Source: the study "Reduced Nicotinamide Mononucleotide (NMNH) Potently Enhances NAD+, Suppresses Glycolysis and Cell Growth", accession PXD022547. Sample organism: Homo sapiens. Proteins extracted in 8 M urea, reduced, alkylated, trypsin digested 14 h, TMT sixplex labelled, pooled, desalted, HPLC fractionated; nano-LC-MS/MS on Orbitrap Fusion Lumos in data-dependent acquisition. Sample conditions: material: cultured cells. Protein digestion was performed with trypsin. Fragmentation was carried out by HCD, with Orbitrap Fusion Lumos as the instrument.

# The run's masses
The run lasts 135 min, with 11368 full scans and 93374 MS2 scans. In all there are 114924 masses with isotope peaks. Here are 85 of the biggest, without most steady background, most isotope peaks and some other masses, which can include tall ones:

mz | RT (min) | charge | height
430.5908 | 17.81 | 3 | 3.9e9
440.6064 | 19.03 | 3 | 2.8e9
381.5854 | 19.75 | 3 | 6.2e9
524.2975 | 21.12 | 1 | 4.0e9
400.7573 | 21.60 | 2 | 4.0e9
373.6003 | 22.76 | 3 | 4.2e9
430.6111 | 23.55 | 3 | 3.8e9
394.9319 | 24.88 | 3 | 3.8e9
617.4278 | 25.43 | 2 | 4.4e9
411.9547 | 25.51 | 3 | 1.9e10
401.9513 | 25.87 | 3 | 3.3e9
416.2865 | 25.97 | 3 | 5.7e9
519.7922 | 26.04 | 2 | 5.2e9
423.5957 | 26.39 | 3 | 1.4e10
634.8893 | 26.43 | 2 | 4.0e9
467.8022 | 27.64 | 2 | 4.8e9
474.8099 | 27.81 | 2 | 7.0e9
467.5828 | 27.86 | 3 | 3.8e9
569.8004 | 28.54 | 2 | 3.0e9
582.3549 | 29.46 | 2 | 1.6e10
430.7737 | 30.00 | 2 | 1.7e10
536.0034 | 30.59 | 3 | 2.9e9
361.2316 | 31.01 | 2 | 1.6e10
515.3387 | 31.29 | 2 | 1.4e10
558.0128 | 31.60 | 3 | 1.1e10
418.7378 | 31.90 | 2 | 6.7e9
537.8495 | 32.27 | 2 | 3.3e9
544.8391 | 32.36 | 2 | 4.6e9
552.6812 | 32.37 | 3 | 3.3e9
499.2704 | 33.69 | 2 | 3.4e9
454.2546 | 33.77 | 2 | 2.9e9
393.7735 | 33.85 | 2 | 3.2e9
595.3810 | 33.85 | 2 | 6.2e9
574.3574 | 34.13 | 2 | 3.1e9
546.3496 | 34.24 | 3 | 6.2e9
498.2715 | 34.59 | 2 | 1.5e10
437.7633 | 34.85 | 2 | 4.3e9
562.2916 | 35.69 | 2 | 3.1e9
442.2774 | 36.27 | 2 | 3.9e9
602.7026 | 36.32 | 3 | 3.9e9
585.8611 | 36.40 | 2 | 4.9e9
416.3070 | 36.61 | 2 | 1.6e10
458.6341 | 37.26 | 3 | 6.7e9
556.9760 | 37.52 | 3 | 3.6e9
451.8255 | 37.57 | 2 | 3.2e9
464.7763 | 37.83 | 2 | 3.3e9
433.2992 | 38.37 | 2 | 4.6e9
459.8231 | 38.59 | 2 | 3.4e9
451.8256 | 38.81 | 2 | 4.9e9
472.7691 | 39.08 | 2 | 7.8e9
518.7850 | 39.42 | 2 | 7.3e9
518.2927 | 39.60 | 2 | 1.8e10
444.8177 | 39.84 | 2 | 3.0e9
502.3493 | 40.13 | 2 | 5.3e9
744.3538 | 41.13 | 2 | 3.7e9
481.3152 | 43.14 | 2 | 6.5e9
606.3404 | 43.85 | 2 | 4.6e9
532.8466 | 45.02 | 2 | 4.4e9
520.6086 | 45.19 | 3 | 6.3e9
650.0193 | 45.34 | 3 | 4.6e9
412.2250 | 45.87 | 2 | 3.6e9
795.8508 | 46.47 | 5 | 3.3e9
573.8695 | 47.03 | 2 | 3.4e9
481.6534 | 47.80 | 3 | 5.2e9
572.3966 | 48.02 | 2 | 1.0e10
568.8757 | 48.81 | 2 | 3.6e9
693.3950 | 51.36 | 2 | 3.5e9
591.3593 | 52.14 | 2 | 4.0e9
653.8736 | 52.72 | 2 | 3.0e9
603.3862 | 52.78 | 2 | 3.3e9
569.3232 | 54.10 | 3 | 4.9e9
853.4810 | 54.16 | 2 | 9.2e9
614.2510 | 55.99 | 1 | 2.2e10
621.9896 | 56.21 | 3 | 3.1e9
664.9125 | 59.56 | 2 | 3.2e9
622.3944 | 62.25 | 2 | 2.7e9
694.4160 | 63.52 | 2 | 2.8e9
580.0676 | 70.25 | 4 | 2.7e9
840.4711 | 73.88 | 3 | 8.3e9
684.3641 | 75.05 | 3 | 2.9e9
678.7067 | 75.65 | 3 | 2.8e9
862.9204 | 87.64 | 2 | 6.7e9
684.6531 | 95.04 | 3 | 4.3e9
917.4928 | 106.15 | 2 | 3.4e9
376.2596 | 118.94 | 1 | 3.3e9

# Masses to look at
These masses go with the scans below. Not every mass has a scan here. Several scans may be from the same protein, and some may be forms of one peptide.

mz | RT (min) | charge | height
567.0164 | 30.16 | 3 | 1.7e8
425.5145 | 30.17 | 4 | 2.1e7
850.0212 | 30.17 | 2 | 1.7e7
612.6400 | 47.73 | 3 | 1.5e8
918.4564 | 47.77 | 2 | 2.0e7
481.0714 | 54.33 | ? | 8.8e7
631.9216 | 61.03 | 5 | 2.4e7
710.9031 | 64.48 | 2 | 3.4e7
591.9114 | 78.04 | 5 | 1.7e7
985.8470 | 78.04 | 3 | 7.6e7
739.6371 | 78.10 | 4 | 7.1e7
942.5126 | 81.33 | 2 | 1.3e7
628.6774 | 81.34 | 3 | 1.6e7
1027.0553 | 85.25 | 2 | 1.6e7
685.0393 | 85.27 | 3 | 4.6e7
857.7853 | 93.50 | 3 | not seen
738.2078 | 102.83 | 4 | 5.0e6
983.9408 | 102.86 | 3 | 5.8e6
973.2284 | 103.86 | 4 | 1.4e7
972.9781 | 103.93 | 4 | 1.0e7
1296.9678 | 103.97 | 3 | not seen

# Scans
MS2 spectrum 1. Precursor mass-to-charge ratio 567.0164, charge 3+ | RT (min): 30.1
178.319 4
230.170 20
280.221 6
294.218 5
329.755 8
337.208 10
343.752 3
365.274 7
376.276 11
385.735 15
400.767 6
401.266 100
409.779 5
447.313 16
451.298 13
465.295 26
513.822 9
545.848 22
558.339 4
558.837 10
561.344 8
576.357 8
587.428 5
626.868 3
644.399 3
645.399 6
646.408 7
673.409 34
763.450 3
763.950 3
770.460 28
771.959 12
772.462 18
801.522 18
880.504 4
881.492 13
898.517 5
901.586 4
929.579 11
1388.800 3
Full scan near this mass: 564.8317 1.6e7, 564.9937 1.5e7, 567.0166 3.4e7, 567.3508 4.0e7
Matched peaks: {"b3++": 401.266, "y4": 673.409, "y5": 770.460, "b4++": 465.295, "intact tag": 230.170, "b3": 801.522, "y2": 447.313, "y5++": 385.735, "y6-NH3": 881.492, "y1": 376.276, "b4": 929.579, "y4++": 337.208, "b5++": 513.822, "y3": 576.357, "p-NH3+++": 561.344, "b1": 587.428, "b1++": 294.218, "y6": 898.517, "y6-H2O": 880.504, "a4": 901.586, "b7++": 626.868, "b2++": 343.752}
Match: (+229.16)-K(+229.16)VDQPPEAK(+229.16) - 0.99
From: Heat shock protein 105 kDa (HSPH1, Q92598)

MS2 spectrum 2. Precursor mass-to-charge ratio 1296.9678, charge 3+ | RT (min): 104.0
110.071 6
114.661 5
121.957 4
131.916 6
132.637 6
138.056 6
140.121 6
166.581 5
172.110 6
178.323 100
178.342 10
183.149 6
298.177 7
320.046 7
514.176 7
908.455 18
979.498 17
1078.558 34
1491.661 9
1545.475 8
Matched peaks: {"b8": 1078.558, "b6": 908.455, "b7": 979.498, "y13": 1491.661, "int PIS": 298.177, "imm H": 110.071}
Match: (+229.16)-EFSVTDAVPFPISLIWNHDSEDTEGVHEVFSR - 0.60
From: Heat shock protein 105 kDa (HSPH1, Q92598), if the peptide is right

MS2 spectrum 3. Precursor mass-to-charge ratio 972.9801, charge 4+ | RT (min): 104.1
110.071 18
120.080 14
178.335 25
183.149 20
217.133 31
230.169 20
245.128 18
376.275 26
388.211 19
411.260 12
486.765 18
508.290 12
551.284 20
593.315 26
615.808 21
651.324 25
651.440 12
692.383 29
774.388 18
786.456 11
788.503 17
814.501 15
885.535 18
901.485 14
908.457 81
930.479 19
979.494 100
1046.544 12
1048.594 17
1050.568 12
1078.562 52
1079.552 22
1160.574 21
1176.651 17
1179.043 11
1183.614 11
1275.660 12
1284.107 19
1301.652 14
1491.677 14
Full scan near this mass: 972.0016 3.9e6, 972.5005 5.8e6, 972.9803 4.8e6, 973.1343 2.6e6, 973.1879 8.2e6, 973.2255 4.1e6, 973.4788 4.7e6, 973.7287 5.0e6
Matched peaks: {"b7": 979.494, "b6": 908.457, "b8": 1078.562, "b4": 692.383, "b3": 593.315, "y10": 1160.574, "intact tag": 230.169, "y8": 930.479, "y22++": 1284.107, "y2-NH3": 245.128, "imm H": 110.071, "y6": 774.388, "imm F": 120.080, "y13": 1491.677, "int PISL": 411.260, "a8": 1050.568, "y4": 508.290, "y20++": 1179.043}
Match: (+229.16)-EFSVTDAVPFPISLIWNHDSEDTEGVHEVFSR - 0.90
From: Heat shock protein 105 kDa (HSPH1, Q92598)

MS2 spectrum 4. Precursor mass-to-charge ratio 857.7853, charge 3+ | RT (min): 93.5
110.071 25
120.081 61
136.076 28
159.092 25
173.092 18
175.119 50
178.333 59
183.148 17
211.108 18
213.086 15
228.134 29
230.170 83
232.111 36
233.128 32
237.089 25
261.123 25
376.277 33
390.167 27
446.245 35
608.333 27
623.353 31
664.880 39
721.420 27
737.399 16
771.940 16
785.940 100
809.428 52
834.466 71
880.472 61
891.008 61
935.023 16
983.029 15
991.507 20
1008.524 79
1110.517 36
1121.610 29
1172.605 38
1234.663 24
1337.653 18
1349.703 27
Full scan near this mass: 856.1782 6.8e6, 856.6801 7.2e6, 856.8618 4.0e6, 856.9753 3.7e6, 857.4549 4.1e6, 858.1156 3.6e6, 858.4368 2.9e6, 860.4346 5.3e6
Matched peaks: {"intact tag": 230.170, "y8": 1008.524, "y7": 880.472, "imm F": 120.081, "y6": 809.428, "y1": 175.119, "y17++": 1172.605, "y5": 623.353, "b2": 228.134, "y9": 1121.610, "imm Y": 136.076, "y11": 1349.703, "imm W": 159.092, "y8-NH3": 991.507, "b2-NH3": 211.108, "b9": 1337.653, "int SYEK(+229.16)": 737.399, "y14++": 983.029}
Match: VQSYEK(+229.16)EEDLLQAWSTFIR - 0.90
From: DNA polymerase delta catalytic subunit (POLD1, P28340)

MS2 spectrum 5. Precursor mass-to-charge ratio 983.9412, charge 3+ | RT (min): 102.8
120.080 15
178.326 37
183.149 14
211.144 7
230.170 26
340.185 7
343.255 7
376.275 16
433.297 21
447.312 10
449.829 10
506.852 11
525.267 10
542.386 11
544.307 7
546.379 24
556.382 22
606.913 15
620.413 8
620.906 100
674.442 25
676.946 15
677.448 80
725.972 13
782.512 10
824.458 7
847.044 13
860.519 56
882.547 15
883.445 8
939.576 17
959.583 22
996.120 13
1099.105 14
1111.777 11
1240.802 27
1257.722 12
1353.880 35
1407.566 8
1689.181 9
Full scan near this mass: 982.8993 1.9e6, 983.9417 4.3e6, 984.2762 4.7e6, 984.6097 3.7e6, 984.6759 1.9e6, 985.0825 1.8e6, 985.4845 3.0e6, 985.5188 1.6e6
Matched peaks: {"b7++": 620.906, "b8++": 677.448, "y5": 860.519, "b8": 1353.880, "b7": 1240.802, "intact tag": 230.170, "y4": 674.442, "y3": 546.379, "b6++": 556.382, "y6": 959.583, "y2": 433.297, "b13++": 939.576, "y1": 376.275, "b12++": 882.547, "int LP-CO": 183.149, "b14++": 996.120, "b9++": 725.972, "b11++": 847.044, "b5++": 506.852, "b10++": 782.512, "int PIEAN": 525.267, "b4++": 449.829, "int LP": 211.144, "int ELP": 340.185, "b1": 343.255}
Match: (+229.16)-IK(+229.16)VVNVELPIEANLVWQLGK(+229.16) - 0.99
From: Heat shock protein 105 kDa (HSPH1, Q92598)

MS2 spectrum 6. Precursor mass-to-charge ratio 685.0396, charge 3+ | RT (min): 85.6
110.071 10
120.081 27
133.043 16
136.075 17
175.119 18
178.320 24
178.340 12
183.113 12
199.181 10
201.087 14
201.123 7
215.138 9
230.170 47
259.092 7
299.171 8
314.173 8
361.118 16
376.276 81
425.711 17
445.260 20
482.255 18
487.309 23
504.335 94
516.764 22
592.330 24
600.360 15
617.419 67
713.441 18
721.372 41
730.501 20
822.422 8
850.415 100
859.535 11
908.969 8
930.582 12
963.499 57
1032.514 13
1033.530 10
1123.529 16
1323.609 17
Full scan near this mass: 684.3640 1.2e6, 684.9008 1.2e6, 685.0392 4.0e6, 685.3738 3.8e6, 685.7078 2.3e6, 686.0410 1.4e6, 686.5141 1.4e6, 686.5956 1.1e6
Matched peaks: {"b5": 850.415, "y2": 504.335, "y1": 376.276, "y3": 617.419, "b6": 963.499, "intact tag": 230.170, "b4": 721.372, "imm F": 120.081, "b3": 592.330, "y2-NH3": 487.309, "y4": 730.501, "b2": 445.260, "b9": 1323.609, "int C(+57.02)AE": 361.118, "b7": 1123.529, "imm C(cam)": 133.043, "int AE": 201.087, "y6": 930.582, "int AEL": 314.173, "a5": 822.422, "int EE": 259.092}
Match: (+229.16)-SQFEELC(+57.02)AELLQK(+229.16) - 0.99
From: Heat shock protein 105 kDa (HSPH1, Q92598)

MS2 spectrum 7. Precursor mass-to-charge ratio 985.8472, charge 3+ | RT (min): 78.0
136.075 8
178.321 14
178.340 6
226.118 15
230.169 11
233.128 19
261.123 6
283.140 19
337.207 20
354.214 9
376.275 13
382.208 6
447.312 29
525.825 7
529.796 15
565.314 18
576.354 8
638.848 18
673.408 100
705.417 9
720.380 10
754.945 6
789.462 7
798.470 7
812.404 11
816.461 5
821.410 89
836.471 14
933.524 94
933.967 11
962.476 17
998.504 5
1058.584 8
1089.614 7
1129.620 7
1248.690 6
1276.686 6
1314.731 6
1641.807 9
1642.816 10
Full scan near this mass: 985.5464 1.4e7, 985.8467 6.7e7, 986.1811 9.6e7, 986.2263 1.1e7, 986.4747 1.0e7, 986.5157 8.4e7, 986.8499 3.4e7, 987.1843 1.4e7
Matched peaks: {"y4": 673.408, "y6": 933.524, "b12++": 821.410, "y2": 447.312, "y4++": 337.207, "int PY-CO": 233.128, "int PQG": 283.140, "b8++": 565.314, "b9++": 638.848, "b15++": 962.476, "b7++": 529.796, "int PQ": 226.118, "y5": 836.471, "y1": 376.275, "intact tag": 230.169, "b14++": 933.967, "b12-H2O++": 812.404, "b12 isotope": 1642.816, "b10++": 720.380, "b12": 1641.807, "b7": 1058.584, "y3": 576.354, "imm Y": 136.075, "y8": 1089.614, "b8": 1129.620, "b9": 1276.686, "a9": 1248.690, "y10": 1314.731, "int PY": 261.123, "int PQGV": 382.208, "b5": 816.461}
Match: (+229.16)-RGPFELEAFYSDPQGVPYPEAK(+229.16) - 0.99
From: Heat shock protein 105 kDa (HSPH1, Q92598)

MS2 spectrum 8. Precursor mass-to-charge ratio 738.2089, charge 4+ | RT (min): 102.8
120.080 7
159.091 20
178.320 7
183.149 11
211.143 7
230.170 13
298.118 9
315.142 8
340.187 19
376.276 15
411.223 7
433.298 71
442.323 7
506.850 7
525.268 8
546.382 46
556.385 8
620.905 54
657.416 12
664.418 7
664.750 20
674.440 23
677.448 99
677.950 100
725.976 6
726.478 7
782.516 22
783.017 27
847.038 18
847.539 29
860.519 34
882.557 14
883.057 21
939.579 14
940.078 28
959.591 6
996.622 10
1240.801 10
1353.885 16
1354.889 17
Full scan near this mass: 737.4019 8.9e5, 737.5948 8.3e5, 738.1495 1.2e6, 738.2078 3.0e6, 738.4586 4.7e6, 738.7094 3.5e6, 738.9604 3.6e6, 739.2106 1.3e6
The same neutral mass as scan 5, in a different charge state and at about the same time. Shared peaks include that scan's b12++, b13++, y1, y2, y3, y4, y5 and y6.
Matched peaks: {"b8++ isotope": 677.950, "b8++": 677.448, "y2": 433.298, "b7++": 620.905, "y3": 546.382, "y5": 860.519, "b11++ isotope": 847.539, "b13++ isotope": 940.078, "b10++ isotope": 783.017, "y4": 674.440, "b10++": 782.516, "b12++ isotope": 883.057, "imm W": 159.091, "int ELP": 340.187, "b11++": 847.038, "b8 isotope": 1354.889, "b8": 1353.885, "y1": 376.276, "b12++": 882.557, "b13++": 939.579, "intact tag": 230.170, "y4-NH3": 657.416, "int LP-CO": 183.149, "b7": 1240.801, "b6++": 556.385, "int PIEAN": 525.268, "int LP": 211.143, "int PIEA": 411.223, "b5++": 506.850, "b9++ isotope": 726.478, "y6": 959.591, "b9++": 725.976}
Match: (+229.16)-IK(+229.16)VVNVELPIEANLVWQLGK(+229.16) - 0.99
From: Heat shock protein 105 kDa (HSPH1, Q92598)

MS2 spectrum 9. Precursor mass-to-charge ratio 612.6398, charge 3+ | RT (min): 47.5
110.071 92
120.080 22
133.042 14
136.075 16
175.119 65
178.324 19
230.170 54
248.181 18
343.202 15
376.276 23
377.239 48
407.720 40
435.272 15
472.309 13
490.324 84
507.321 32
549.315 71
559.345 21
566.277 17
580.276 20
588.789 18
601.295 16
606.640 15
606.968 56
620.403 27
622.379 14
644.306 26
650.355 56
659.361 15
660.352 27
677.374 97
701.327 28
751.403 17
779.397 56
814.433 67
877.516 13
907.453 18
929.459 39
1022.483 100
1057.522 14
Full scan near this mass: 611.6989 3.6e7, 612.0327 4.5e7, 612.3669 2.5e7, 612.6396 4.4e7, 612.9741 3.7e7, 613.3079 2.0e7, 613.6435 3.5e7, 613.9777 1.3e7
Matched peaks: {"b6": 1022.483, "y5": 677.374, "imm H": 110.071, "b2": 490.324, "y4": 549.315, "y6": 814.433, "y1": 175.119, "b3": 650.355, "b4": 779.397, "p-NH3+++": 606.968, "intact tag": 230.170, "b1": 377.239, "y6++": 407.720, "y7": 929.459, "b9++": 701.327, "y5-NH3": 660.352, "b8++": 644.306, "imm F": 120.080, "b7++": 580.276, "b5": 907.453, "a4": 751.403, "y3": 435.272, "p-H2O+++": 606.640, "imm C(cam)": 133.042, "y8": 1057.522, "b2-H2O": 472.309}
Match: (+229.16)-FIC(+57.02)EQDHQNFLR - 0.99
From: Heat shock protein 105 kDa (HSPH1, Q92598)

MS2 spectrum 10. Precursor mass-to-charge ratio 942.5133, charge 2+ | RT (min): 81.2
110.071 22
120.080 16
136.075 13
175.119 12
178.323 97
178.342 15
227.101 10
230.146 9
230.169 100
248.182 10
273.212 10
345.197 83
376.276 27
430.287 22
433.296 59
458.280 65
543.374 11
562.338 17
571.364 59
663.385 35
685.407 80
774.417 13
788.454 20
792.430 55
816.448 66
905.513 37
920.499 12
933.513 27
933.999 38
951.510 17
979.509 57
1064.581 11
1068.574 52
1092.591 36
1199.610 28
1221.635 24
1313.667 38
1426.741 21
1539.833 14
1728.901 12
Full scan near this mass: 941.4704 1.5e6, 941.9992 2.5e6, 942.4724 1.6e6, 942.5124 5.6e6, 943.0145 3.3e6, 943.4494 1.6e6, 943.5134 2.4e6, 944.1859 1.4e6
Matched peaks: {"intact tag": 230.169, "b1": 345.197, "b4": 685.407, "b5": 816.448, "b2": 458.280, "y2": 433.296, "b3": 571.364, "b6": 979.509, "y5": 792.430, "y7": 1068.574, "y9": 1313.667, "p-NH3++": 933.999, "y6": 905.513, "b7": 1092.591, "y4": 663.385, "y8": 1199.610, "p-H2O++": 933.513, "y1": 376.276, "b8": 1221.635, "a2": 430.287, "y10": 1426.741, "a5": 788.454, "y3": 562.338, "a6": 951.510, "y11": 1539.833, "imm Y": 136.075, "y5-H2O": 774.417, "a3": 543.374}
Match: (+229.16)-DLLNMYIETEGK(+229.16) - 0.99
From: Heat shock protein 105 kDa (HSPH1, Q92598)

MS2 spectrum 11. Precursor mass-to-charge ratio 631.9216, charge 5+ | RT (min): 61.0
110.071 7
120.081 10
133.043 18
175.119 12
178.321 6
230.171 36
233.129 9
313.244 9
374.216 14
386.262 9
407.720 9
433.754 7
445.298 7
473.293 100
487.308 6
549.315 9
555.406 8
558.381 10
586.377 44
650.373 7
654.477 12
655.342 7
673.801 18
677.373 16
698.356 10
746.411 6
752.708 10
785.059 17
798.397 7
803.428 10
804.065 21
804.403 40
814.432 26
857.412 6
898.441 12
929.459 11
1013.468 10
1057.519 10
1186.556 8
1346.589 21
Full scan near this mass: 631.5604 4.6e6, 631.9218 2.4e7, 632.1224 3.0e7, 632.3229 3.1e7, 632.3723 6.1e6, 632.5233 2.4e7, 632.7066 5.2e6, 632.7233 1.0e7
Relative to scan 9, the neutral mass is about 1319.67 Da heavier. The peaks in common include that scan's y1, y4, y5, y6, y6++, y7 and y8.
Matched peaks: {"b2": 473.293, "b3": 586.377, "y17+++ isotope": 804.403, "intact tag": 230.171, "y6": 814.432, "y10": 1346.589, "y17+++": 804.065, "imm C(cam)": 133.043, "y10++": 673.801, "y16+++": 785.059, "y5": 677.373, "y1": 175.119, "y7": 929.459, "a3": 558.381, "y15+++": 752.708, "b5": 803.428, "y8": 1057.519, "y14+++": 698.356, "imm F": 120.081, "y4": 549.315, "y6++": 407.720, "y9": 1186.556, "y13+++": 655.342, "imm H": 110.071, "int YEK(+229.16)": 650.373, "a2": 445.298, "b4": 746.411, "y18+++": 857.412, "int EK(+229.16)": 487.308}
Match: DK(+229.16)LC(+57.02)GPYEK(+229.16)FIC(+57.02)EQDHQNFLR - 0.99
From: Heat shock protein 105 kDa (HSPH1, Q92598)

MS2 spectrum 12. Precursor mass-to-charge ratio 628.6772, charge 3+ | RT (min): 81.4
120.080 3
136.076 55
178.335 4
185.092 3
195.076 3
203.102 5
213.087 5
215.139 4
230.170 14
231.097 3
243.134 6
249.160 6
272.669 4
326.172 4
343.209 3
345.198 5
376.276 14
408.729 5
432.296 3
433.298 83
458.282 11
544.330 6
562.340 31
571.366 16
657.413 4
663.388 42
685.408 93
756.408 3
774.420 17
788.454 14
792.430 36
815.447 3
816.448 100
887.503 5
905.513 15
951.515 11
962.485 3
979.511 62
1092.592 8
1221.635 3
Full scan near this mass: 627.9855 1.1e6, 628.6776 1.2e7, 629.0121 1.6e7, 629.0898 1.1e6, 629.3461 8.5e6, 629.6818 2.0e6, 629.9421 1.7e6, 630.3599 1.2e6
The same neutral mass as scan 10, in a different charge state and at about the same time. The peaks in common include that scan's b7, b8, y1, y2, y3, y4, y5 and y6.
Matched peaks: {"b5": 816.448, "b4": 685.408, "y2": 433.298, "b6": 979.511, "imm Y": 136.076, "y4": 663.388, "y5": 792.430, "y3": 562.340, "y5-H2O": 774.420, "b3": 571.366, "y6": 905.513, "a5": 788.454, "y1": 376.276, "intact tag": 230.170, "b2": 458.282, "a6": 951.515, "b7": 1092.592, "y3-H2O": 544.330, "int IE": 243.134, "int ET-H2O": 213.087, "y6-H2O": 887.503, "b1": 345.198, "int ET-CO": 203.102, "y3-H2O++": 272.669, "a4": 657.413, "int IE-CO": 215.139, "b8": 1221.635, "int ET": 231.097, "b6-NH3": 962.485}
Match: (+229.16)-DLLNMYIETEGK(+229.16) - 0.99
From: Heat shock protein 105 kDa (HSPH1, Q92598)

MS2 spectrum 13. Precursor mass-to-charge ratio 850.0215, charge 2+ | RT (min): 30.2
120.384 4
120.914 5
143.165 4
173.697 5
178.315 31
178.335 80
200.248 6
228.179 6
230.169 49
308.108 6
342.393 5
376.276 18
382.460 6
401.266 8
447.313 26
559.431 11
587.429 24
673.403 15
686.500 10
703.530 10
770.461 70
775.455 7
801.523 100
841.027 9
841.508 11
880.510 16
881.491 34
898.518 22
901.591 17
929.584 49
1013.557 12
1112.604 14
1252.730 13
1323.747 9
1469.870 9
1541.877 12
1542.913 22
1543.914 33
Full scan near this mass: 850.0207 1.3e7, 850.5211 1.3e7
The same neutral mass as scan 1, at another charge and at about the same time. Shared peaks include that scan's b1, b3, b4, y1, y2, y4, y5 and y6.
Matched peaks: {"b3": 801.523, "y5": 770.461, "b4": 929.584, "intact tag": 230.169, "y6-NH3": 881.491, "y2": 447.313, "b1": 587.429, "y6": 898.518, "y1": 376.276, "a4": 901.591, "y6-H2O": 880.510, "y4": 673.403, "y8": 1112.604, "b7": 1252.730, "y7": 1013.557, "a1": 559.431, "p-NH3++": 841.508, "b2": 686.500, "p-H2O++": 841.027}
Match: (+229.16)-K(+229.16)VDQPPEAK(+229.16) - 0.99
From: Heat shock protein 105 kDa (HSPH1, Q92598)

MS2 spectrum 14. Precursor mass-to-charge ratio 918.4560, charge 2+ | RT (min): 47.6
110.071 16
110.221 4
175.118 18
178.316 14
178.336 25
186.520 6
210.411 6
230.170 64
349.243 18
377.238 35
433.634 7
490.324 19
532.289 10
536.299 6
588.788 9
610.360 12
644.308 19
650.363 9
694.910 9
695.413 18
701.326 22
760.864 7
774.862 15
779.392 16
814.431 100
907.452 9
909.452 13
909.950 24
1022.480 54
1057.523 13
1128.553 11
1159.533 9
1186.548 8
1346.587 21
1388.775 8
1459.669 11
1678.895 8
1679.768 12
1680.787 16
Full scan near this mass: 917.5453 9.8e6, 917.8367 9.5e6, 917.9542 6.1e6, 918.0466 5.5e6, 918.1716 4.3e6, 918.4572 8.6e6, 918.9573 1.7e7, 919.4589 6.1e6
Same neutral mass as scan 9, at another charge and at about the same time. Shared peaks include that scan's b4, b5, b6, b8++, b9++, y1, y6 and y8.
Matched peaks: {"y6": 814.431, "intact tag": 230.170, "b6": 1022.480, "b1": 377.238, "p-NH3++": 909.950, "b9++": 701.326, "y10": 1346.587, "b2": 490.324, "b8++": 644.308, "y1": 175.118, "a1": 349.243, "imm H": 110.071, "b4": 779.392, "b10++": 774.862, "y8": 1057.523, "p-H2O++": 909.452, "y11": 1459.669, "y4-NH3": 532.289, "b5": 907.452, "b3": 650.363, "b7": 1159.533, "y9": 1186.548}
Match: (+229.16)-FIC(+57.02)EQDHQNFLR - 0.99
From: Heat shock protein 105 kDa (HSPH1, Q92598)

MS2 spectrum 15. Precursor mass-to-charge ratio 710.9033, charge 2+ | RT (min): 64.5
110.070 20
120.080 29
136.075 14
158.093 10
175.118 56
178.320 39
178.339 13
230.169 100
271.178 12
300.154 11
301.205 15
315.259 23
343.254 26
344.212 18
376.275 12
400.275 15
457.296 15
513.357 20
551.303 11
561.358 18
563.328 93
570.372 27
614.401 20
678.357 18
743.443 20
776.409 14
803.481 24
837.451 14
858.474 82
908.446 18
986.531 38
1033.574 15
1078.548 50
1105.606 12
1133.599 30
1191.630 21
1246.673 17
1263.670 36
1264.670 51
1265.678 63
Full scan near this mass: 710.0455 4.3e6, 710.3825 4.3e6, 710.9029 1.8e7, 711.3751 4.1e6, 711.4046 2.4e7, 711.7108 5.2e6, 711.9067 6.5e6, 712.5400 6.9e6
Matched peaks: {"intact tag": 230.169, "y4": 563.328, "b6": 858.474, "y1": 175.118, "y9": 1078.548, "b7": 986.531, "b8": 1133.599, "imm F": 120.080, "b1": 343.254, "a1": 315.259, "b3": 513.357, "b5": 743.443, "b4": 614.401, "y7": 908.446, "y5": 678.357, "b9": 1246.673, "b2": 400.275, "a8": 1105.606, "y2-NH3": 271.178, "y1-NH3": 158.093}
Match: (+229.16)-LGLTEDQFIR - 0.99
From: DNA polymerase delta catalytic subunit (POLD1, P28340)

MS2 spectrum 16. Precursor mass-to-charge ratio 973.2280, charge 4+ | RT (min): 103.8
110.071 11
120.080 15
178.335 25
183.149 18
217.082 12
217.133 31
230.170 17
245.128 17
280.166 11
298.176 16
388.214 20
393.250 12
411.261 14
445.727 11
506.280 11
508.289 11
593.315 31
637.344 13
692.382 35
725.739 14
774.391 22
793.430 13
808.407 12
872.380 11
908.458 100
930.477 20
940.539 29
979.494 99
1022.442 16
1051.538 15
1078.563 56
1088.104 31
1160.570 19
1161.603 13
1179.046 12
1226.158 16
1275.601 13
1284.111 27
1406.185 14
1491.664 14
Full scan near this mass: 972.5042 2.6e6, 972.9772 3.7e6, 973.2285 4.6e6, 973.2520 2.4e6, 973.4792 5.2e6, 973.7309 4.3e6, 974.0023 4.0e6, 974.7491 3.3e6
Matched peaks: {"b6": 908.458, "b7": 979.494, "b8": 1078.563, "b4": 692.382, "b3": 593.315, "y22++": 1284.111, "y6": 774.391, "y8": 930.477, "y10": 1160.570, "y2-NH3": 245.128, "intact tag": 230.170, "y17++": 1022.442, "int PIS": 298.176, "imm F": 120.080, "int PISL": 411.261, "y13": 1491.664, "y24++": 1406.185, "b5": 793.430, "y11": 1275.601, "y20++": 1179.046, "int TD": 217.082, "int PIS-H2O": 280.166, "y15++": 872.380, "y4": 508.289, "imm H": 110.071, "b2": 506.280}
Match: (+229.16)-EFSVTDAVPFPISLIWNHDSEDTEGVHEVFSR selected as M+1 - 0.99
From: Heat shock protein 105 kDa (HSPH1, Q92598)

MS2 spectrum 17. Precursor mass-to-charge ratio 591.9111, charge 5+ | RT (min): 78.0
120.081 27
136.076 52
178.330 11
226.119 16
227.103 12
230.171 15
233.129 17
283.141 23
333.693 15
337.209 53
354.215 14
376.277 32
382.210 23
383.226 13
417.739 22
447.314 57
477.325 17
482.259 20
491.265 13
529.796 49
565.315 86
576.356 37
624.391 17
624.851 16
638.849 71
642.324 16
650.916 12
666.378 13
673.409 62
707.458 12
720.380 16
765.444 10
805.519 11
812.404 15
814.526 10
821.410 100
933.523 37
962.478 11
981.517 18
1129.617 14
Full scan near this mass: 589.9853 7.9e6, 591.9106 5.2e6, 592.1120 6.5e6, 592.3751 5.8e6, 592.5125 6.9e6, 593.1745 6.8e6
The same neutral mass as scan 7, in a different charge state and at about the same time. The peaks in common include that scan's b12++, b15++, y1, y2, y3, y4, y4++ and y6.
Matched peaks: {"b12++": 821.410, "b8++": 565.315, "b9++": 638.849, "y4": 673.409, "y2": 447.314, "y4++": 337.209, "imm Y": 136.076, "b7++": 529.796, "y3": 576.356, "y6": 933.523, "y1": 376.277, "imm F": 120.081, "int PQGV": 382.210, "int PQG": 283.141, "int PQGVPY": 642.324, "b10++": 720.380, "int PQ": 226.119, "b12-H2O++": 812.404, "intact tag": 230.171, "b8": 1129.617, "int PE": 227.103, "b15++": 962.478}
Match: (+229.16)-RGPFELEAFYSDPQGVPYPEAK(+229.16) - 0.99
From: Heat shock protein 105 kDa (HSPH1, Q92598)

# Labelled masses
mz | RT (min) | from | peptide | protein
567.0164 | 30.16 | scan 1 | (+229.16)-K(+229.16)VDQPPEAK(+229.16) | HSPH1
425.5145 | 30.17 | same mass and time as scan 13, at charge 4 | (+229.16)-K(+229.16)VDQPPEAK(+229.16) | HSPH1
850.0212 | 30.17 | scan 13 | (+229.16)-K(+229.16)VDQPPEAK(+229.16) | HSPH1
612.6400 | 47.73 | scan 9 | (+229.16)-FIC(+57.02)EQDHQNFLR | HSPH1
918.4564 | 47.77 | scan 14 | (+229.16)-FIC(+57.02)EQDHQNFLR | HSPH1
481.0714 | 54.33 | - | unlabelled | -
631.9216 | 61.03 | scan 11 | DK(+229.16)LC(+57.02)GPYEK(+229.16)FIC(+57.02)EQDHQNFLR | HSPH1
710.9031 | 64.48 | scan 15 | (+229.16)-LGLTEDQFIR | POLD1
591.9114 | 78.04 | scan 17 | (+229.16)-RGPFELEAFYSDPQGVPYPEAK(+229.16) | HSPH1
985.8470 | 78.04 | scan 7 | (+229.16)-RGPFELEAFYSDPQGVPYPEAK(+229.16) | HSPH1
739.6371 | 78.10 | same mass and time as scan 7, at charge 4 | (+229.16)-RGPFELEAFYSDPQGVPYPEAK(+229.16) | HSPH1
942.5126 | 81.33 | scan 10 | (+229.16)-DLLNMYIETEGK(+229.16) | HSPH1
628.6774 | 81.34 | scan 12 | (+229.16)-DLLNMYIETEGK(+229.16) | HSPH1
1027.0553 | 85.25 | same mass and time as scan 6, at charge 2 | (+229.16)-SQFEELC(+57.02)AELLQK(+229.16) | HSPH1
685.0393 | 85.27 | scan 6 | (+229.16)-SQFEELC(+57.02)AELLQK(+229.16) | HSPH1
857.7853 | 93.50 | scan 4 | VQSYEK(+229.16)EEDLLQAWSTFIR | POLD1
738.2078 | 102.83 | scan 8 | (+229.16)-IK(+229.16)VVNVELPIEANLVWQLGK(+229.16) | HSPH1
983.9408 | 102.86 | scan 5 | (+229.16)-IK(+229.16)VVNVELPIEANLVWQLGK(+229.16) | HSPH1
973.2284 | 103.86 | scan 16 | (+229.16)-EFSVTDAVPFPISLIWNHDSEDTEGVHEVFSR selected as M+1 | HSPH1
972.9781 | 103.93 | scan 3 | (+229.16)-EFSVTDAVPFPISLIWNHDSEDTEGVHEVFSR | HSPH1
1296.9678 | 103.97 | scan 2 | (+229.16)-EFSVTDAVPFPISLIWNHDSEDTEGVHEVFSR (uncertain) | HSPH1, if the peptide is right

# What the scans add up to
- Scans 1, 3, 5, 6, 7, 8, 9, 10, 11, 12, 13, 14, 16 and 17: 8 peptides of Heat shock protein 105 kDa (HSPH1, Q92598). These scans cover residues 304-316, 391-422, 437-458, 577-585, 589-620 and 647-667 of its 858 residues. Scan 2 may belong here too.
- Scans 4 and 15: 2 peptides of DNA polymerase delta catalytic subunit (POLD1, P28340). These scans cover residues 368-386 and 630-639 of its 1107 residues.